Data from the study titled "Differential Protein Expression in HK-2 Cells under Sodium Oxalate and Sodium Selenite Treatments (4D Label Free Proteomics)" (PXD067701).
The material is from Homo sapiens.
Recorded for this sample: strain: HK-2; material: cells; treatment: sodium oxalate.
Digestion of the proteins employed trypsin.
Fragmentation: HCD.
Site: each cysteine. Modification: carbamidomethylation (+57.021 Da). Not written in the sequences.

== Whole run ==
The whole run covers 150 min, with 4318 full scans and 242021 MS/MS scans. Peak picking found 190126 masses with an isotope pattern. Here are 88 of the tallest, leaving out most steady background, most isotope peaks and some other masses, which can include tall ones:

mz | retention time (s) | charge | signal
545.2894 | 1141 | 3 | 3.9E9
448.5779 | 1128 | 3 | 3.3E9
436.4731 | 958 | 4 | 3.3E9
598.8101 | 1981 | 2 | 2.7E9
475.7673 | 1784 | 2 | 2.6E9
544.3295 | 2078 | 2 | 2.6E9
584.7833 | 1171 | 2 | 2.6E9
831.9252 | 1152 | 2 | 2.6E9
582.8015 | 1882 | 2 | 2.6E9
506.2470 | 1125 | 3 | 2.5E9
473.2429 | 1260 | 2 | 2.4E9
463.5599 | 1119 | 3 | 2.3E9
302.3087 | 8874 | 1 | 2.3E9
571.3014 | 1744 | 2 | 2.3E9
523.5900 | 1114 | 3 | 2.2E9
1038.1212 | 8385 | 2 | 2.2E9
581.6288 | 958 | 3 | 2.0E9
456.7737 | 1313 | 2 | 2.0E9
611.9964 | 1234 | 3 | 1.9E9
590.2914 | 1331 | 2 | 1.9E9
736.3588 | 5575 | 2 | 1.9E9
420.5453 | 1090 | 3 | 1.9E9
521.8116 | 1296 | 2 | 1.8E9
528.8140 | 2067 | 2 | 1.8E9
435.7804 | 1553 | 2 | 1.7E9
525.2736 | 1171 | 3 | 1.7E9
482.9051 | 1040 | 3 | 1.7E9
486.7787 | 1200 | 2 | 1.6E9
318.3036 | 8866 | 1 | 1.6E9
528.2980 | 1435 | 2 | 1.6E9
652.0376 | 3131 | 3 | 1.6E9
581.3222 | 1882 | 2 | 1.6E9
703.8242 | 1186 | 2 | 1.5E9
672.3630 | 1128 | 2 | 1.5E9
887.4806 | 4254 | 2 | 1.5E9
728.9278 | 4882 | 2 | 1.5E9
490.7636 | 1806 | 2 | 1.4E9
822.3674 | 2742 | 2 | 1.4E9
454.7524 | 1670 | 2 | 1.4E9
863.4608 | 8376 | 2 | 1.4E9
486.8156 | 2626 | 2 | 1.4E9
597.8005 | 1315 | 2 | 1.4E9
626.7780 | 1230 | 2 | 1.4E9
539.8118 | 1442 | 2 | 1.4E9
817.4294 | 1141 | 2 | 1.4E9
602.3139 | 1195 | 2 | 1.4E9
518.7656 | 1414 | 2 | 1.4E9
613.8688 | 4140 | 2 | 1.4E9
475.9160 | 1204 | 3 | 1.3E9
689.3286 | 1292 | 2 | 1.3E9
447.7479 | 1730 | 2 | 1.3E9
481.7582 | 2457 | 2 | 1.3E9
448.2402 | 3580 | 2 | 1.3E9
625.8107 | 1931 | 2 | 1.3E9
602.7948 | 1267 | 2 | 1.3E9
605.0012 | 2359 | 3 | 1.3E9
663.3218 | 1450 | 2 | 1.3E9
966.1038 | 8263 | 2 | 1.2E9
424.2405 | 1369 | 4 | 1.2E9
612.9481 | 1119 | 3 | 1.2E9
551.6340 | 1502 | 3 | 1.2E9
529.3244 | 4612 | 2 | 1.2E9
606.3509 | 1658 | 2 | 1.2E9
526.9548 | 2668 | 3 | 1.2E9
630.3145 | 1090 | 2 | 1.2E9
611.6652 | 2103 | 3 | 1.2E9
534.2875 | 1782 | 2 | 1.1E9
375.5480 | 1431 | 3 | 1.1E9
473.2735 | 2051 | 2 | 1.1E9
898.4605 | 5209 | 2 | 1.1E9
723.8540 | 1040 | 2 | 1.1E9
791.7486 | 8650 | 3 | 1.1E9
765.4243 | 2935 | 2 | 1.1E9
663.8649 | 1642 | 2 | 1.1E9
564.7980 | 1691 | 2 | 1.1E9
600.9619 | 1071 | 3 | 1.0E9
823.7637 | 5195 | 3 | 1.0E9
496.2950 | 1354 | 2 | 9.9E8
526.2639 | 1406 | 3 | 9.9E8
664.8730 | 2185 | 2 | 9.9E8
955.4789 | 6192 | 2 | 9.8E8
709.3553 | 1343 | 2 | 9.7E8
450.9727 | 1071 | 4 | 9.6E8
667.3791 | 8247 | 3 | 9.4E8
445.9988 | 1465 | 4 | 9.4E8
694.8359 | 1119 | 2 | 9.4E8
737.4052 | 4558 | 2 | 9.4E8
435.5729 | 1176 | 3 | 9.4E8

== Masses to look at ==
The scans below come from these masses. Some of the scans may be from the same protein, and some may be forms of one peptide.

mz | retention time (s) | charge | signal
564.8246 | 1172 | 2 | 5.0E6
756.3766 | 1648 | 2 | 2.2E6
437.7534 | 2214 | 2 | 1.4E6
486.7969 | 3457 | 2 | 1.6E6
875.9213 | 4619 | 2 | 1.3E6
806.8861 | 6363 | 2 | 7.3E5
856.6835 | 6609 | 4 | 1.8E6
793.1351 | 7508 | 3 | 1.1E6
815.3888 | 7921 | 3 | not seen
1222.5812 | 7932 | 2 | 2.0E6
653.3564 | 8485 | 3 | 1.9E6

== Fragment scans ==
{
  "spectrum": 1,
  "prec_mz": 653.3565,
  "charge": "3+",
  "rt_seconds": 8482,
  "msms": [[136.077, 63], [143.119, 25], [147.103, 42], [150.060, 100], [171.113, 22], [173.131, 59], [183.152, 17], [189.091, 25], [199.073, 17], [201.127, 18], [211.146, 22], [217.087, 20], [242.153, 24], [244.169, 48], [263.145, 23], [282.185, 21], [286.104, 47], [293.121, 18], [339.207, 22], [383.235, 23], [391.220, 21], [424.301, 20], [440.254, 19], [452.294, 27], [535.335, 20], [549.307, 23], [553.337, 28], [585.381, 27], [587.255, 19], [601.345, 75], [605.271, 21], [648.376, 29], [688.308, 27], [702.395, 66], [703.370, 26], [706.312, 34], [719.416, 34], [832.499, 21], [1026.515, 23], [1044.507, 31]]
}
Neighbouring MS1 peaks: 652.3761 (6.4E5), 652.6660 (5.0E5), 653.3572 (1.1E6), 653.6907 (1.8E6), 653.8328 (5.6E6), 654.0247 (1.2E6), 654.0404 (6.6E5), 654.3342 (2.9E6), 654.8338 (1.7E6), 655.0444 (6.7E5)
Matched peaks:
- 244.169: y2 +PK
- 549.307: y5 +ASF
- 648.376: y6 +V
- 719.416: y7 +A
- 832.499: y8 +L
- 201.127: b2 +TV
- 702.395: y7-NH3
- 173.131: a2
- 242.153: int(AVA)
- 136.077: imm. Y
Peptide matches: {"TVGGTAYAIYELAVASFPK": "good"}
Protein: Cytochrome c oxidase subunit 7A2, mitochondrial (COX7A2, P14406)

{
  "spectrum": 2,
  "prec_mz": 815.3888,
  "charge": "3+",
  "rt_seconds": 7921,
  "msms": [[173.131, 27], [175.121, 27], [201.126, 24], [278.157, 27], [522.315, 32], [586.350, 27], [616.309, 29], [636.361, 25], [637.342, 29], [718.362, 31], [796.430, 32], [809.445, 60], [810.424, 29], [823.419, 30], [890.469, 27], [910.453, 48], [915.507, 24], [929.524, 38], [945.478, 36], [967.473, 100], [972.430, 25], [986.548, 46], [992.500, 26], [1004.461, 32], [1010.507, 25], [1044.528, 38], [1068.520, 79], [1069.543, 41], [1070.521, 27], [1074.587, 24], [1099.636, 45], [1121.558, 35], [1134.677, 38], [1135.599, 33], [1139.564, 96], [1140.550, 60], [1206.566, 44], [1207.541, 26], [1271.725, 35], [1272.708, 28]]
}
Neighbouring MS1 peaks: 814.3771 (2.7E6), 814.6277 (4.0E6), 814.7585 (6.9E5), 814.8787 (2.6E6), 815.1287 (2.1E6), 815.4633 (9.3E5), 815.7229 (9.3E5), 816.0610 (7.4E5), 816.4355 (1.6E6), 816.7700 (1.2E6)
Matched peaks:
- 175.121: y1 +R
- 522.315: y4 +SFL
- 637.342: y5 +D
- 823.419: y6 +W
- 910.453: y7 +S
- 967.473: y8 +G
- 1068.520: y9 +T
- 1139.564: y10 +A
- 1121.558: y10-H2O
Peptide matches: {"VSCLGVTDDGMAVATGSWDSFLR": "good"}
Protein: Guanine nucleotide-binding protein subunit beta-4 (GNB4, Q9HAV0)

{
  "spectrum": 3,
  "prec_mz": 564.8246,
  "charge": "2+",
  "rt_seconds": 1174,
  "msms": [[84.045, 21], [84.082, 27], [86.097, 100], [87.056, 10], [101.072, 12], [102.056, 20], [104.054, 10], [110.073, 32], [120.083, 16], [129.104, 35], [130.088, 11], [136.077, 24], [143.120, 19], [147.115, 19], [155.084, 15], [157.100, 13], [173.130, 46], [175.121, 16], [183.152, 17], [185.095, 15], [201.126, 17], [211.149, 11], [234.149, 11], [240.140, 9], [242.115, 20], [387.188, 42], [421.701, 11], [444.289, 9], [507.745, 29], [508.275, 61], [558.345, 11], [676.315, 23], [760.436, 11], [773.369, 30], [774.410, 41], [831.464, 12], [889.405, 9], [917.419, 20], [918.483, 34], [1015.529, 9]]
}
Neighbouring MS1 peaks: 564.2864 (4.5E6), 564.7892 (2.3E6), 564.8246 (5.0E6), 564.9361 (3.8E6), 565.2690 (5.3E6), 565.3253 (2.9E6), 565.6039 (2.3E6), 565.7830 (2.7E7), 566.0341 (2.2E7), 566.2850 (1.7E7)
Matched peaks:
- 147.115: y1 +K
- 234.149: y2 +S
- 444.289: y4 +PI
- 760.436: y7 +TQS
- 831.464: y8 +A
- 918.483: y9 +S
- 1015.529: y10 +P
- 508.275: y10(2+)
- 211.149: b2 +IP
- 129.104: y1-H2O
- 130.088: y1-NH3
- 183.152: a2
- 84.045: imm. Q-NH3
- 84.082: imm. K-NH3
- 86.097: imm. L/I
- 101.072: imm. Q
Peptide matches: {"IPSATQSPISK": "firm"}
Protein: Myb-binding protein 1A (MYBBP1A, Q9BQG0)

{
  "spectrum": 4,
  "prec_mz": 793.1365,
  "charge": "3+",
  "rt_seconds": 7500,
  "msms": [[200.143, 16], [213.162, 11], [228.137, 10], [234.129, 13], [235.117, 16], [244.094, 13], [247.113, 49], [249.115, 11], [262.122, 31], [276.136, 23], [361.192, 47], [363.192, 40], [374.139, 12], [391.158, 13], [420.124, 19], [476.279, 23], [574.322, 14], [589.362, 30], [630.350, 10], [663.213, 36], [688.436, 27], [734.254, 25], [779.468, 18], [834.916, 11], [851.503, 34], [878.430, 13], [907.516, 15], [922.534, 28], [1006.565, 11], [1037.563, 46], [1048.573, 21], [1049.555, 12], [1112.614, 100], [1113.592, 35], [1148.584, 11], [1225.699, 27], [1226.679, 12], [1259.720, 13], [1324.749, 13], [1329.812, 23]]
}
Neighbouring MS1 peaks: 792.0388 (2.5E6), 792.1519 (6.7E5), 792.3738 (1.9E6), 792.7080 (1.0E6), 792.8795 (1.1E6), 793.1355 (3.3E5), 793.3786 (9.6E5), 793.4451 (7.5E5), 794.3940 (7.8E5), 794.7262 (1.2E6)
Matched peaks:
- 779.468: y7
- 907.516: y8 +Q
- 1006.565: y9 +V
- 1329.812: y12 +PIL
- 235.117: b2 +HP
- 1048.573: b9
Peptide matches: {"HPVLCQSLLPILVQHITGPVR": "tentative"}
Protein: Myb-binding protein 1A (MYBBP1A, Q9BQG0), if the peptide is right

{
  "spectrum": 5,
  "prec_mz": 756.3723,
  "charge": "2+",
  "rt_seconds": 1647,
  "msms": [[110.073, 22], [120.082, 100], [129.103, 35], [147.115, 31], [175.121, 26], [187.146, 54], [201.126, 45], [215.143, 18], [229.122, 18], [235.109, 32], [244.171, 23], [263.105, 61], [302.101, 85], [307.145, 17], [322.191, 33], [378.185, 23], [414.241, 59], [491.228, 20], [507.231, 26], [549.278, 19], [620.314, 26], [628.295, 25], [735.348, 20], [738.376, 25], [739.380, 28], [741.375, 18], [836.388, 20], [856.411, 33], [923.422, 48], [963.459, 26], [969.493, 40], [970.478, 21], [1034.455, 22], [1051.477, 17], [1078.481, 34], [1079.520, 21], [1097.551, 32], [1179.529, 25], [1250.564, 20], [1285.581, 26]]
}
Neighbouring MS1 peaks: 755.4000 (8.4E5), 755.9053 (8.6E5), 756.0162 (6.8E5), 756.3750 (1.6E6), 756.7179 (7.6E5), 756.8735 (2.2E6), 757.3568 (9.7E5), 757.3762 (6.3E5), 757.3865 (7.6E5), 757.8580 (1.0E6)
Matched peaks:
- 147.115: y1 +K
- 244.171: y2 +P
- 491.228: y4 +SC
- 628.295: y5 +H
- 741.375: y6 +L
- 856.411: y7 +D
- 969.493: y8 +L
- 1097.551: y9 +Q
- 549.278: y9(2+)
- 302.101: b3 +DGE
- 129.103: y1-H2O
- 1250.564: b11-H2O
- 110.073: imm. H
Peptide matches: {"DGEIQLDLHSCPK": "firm"}
Protein: Beta-1-syntrophin (SNTB1, Q13884)

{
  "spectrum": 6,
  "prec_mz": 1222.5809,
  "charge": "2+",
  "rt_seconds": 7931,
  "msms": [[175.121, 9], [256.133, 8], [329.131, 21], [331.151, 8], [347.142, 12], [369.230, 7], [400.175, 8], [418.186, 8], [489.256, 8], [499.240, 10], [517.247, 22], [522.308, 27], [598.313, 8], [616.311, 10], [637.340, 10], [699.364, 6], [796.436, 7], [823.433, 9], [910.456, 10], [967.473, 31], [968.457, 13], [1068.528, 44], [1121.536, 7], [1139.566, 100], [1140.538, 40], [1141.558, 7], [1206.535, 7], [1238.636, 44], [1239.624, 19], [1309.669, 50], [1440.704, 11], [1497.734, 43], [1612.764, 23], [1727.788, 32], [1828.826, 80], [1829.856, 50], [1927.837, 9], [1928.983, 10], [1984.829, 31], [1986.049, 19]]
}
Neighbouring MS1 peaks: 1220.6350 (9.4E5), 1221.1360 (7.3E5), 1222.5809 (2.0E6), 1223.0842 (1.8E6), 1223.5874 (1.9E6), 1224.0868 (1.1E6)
Same neutral mass as scan 2, in a different charge state and at about the same time. The peaks in common include scan 2's y1, y4, y5, y6, y7, y8, y9 and y10.
Matched peaks:
- 175.121: y1 +R
- 522.308: y4 +SFL
- 637.340: y5 +D
- 823.433: y6 +W
- 910.456: y7 +S
- 967.473: y8 +G
- 1068.528: y9 +T
- 1139.566: y10 +A
- 1238.636: y11 +V
- 1309.669: y12 +A
- 1440.704: y13 +M
- 1497.734: y14 +G
- 1612.764: y15 +D
- 1727.788: y16 +D
- 1828.826: y17 +T
- 347.142: b3 +VSC
- 517.247: b5 +LG
- 616.311: b6 +V
- 1206.535: b12
- 1121.536: y10-H2O
- 329.131: b3-H2O
- 499.240: b5-H2O
- 598.313: b6-H2O
- 699.364: b7-H2O
- 489.256: a5
Peptide matches: {"VSCLGVTDDGMAVATGSWDSFLR": "firm"}
Protein: Guanine nucleotide-binding protein subunit beta-4 (GNB4, Q9HAV0)

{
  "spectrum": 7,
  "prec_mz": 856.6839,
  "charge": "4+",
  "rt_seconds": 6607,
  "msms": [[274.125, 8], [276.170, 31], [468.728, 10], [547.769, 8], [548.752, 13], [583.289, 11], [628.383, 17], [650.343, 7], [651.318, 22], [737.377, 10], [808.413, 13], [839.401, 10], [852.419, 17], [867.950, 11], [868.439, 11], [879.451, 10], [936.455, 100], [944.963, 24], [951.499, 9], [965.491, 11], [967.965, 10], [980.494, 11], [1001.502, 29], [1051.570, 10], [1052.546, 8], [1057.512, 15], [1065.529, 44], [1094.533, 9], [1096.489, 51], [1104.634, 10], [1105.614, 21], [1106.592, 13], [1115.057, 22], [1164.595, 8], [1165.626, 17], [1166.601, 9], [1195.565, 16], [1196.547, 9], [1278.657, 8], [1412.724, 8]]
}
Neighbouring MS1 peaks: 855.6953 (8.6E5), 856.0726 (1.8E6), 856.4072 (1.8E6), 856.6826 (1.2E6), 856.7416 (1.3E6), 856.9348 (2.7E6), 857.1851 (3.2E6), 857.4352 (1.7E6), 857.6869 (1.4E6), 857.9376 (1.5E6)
Matched peaks: none made
Peptide matches: none found

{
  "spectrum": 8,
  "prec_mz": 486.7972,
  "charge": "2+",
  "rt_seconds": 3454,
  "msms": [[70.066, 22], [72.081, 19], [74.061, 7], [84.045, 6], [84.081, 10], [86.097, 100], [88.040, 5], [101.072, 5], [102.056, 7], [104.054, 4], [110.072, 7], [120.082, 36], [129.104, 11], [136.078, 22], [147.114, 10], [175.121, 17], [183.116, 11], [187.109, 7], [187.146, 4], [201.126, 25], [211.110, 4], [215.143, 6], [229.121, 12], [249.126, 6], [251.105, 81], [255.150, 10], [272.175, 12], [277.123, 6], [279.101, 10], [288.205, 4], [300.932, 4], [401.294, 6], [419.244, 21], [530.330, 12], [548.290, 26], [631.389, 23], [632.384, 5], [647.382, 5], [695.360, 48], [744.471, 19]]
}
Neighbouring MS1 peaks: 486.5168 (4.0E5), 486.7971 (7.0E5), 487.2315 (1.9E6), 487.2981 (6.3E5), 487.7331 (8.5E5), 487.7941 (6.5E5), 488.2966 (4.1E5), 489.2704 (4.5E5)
Matched peaks:
- 175.121: y1 +R
- 288.205: y2 +L
- 401.294: y3 +I
- 530.330: y4 +E
- 631.389: y5 +T
- 744.471: y6 +L
- 229.121: b2 +EV
- 211.110: b2-H2O
- 102.056: a1
- 201.126: a2
- 72.081: imm. V
- 74.061: imm. T
- 84.045: imm. E-H2O
- 86.097: imm. L/I
Peptide matches: {"EVLTEILR": "good"}
Protein: Mitochondrial import inner membrane translocase subunit TIM44 (TIMM44, O43615)

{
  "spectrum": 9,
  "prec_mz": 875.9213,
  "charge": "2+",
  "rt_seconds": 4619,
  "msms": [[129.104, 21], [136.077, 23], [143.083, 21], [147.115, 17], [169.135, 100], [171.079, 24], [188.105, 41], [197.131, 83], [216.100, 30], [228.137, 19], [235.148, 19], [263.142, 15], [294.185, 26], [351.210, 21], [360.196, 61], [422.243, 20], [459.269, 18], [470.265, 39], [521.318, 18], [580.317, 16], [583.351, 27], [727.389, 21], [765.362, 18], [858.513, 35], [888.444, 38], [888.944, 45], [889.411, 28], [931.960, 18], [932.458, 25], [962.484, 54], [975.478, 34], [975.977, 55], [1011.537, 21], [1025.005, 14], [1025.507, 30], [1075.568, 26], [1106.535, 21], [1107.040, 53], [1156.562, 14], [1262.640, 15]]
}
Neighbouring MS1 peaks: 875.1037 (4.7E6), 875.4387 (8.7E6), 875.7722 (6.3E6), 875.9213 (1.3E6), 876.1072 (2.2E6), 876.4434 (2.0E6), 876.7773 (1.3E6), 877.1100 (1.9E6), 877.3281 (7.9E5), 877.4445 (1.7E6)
Matched peaks:
- 962.484: y8
- 1075.568: y9 +L
Peptide matches: {"AESCDLLGDIQTCIR": "tentative"}
Protein: Myb-binding protein 1A (MYBBP1A, Q9BQG0), if the peptide is right

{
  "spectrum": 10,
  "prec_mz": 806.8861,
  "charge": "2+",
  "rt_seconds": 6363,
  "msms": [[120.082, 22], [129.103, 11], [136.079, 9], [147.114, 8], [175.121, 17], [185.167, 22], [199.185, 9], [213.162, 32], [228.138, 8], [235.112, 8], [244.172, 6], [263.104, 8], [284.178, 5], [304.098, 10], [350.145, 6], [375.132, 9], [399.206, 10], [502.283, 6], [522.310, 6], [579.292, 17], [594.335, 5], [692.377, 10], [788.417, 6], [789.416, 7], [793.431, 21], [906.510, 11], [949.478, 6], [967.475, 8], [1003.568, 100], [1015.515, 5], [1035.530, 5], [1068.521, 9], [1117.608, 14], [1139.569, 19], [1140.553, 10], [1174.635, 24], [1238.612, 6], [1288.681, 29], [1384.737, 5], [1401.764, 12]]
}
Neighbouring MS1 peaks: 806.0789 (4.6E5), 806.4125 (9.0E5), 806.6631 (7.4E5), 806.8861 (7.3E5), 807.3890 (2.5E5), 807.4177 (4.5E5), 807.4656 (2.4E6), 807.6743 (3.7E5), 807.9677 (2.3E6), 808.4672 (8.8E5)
Compared with scan 2, this peptide measures about 831.39 Da lighter. Recurring here: that scan's y1, y4, y8, y9 and y10.
Matched peaks:
- 175.121: y1 +R
- 522.310: y4 +SFL
- 967.475: y8
- 1068.521: y9 +T
- 1139.569: y10 +A
- 1238.612: y11 +V
- 304.098: b3 +DGM
- 375.132: b4 +A
- 949.478: y8-H2O
- 120.082: imm. F
Peptide matches: {"DGMAVATGSWDSFLR": "firm"}
Protein: Guanine nucleotide-binding protein subunit beta-4 (GNB4, Q9HAV0)

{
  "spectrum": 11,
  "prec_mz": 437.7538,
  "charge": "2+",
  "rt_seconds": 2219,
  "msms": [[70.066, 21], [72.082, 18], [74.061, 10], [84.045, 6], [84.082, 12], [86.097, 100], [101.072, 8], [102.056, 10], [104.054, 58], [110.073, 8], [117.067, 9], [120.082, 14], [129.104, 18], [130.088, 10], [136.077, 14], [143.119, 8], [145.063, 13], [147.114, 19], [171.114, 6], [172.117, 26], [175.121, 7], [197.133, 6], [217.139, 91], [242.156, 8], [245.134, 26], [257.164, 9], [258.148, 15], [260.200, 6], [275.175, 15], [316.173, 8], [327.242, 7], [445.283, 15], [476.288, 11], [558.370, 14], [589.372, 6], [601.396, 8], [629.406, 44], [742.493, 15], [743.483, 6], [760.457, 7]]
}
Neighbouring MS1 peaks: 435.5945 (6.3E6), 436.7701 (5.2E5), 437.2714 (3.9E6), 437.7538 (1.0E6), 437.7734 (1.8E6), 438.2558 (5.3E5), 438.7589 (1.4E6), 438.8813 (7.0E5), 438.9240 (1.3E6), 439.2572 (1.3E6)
Matched peaks:
- 147.114: y1 +K
- 260.200: y2 +L
- 601.396: y5 +LDI
- 145.063: b2 +SG
- 129.104: y1-H2O
- 130.088: y1-NH3
- 117.067: a2
- 84.045: imm. E-H2O
- 84.082: imm. K-NH3
- 86.097: imm. L/I
- 102.056: imm. E
Peptide matches: {"SGELDILK": "fair"}
Protein: Mitochondrial import inner membrane translocase subunit TIM44 (TIMM44, O43615), if the peptide is right

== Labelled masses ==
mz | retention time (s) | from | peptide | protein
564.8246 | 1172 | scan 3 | IPSATQSPISK | MYBBP1A
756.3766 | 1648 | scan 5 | DGEIQLDLHSCPK | SNTB1
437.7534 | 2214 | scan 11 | SGELDILK (uncertain) | TIMM44, if the peptide is right
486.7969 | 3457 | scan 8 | EVLTEILR | TIMM44
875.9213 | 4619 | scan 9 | AESCDLLGDIQTCIR (uncertain) | MYBBP1A, if the peptide is right
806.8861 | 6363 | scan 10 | DGMAVATGSWDSFLR | GNB4
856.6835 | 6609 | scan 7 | unknown | -
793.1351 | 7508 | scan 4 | HPVLCQSLLPILVQHITGPVR (uncertain) | MYBBP1A, if the peptide is right
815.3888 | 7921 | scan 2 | VSCLGVTDDGMAVATGSWDSFLR | GNB4
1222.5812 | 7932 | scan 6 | VSCLGVTDDGMAVATGSWDSFLR | GNB4
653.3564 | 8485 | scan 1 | TVGGTAYAIYELAVASFPK | COX7A2

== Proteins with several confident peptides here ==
- Scans 2, 6 and 10: 2 peptides of Guanine nucleotide-binding protein subunit beta-4 (GNB4, Q9HAV0). These scans cover residues 315-337 of its 340 residues.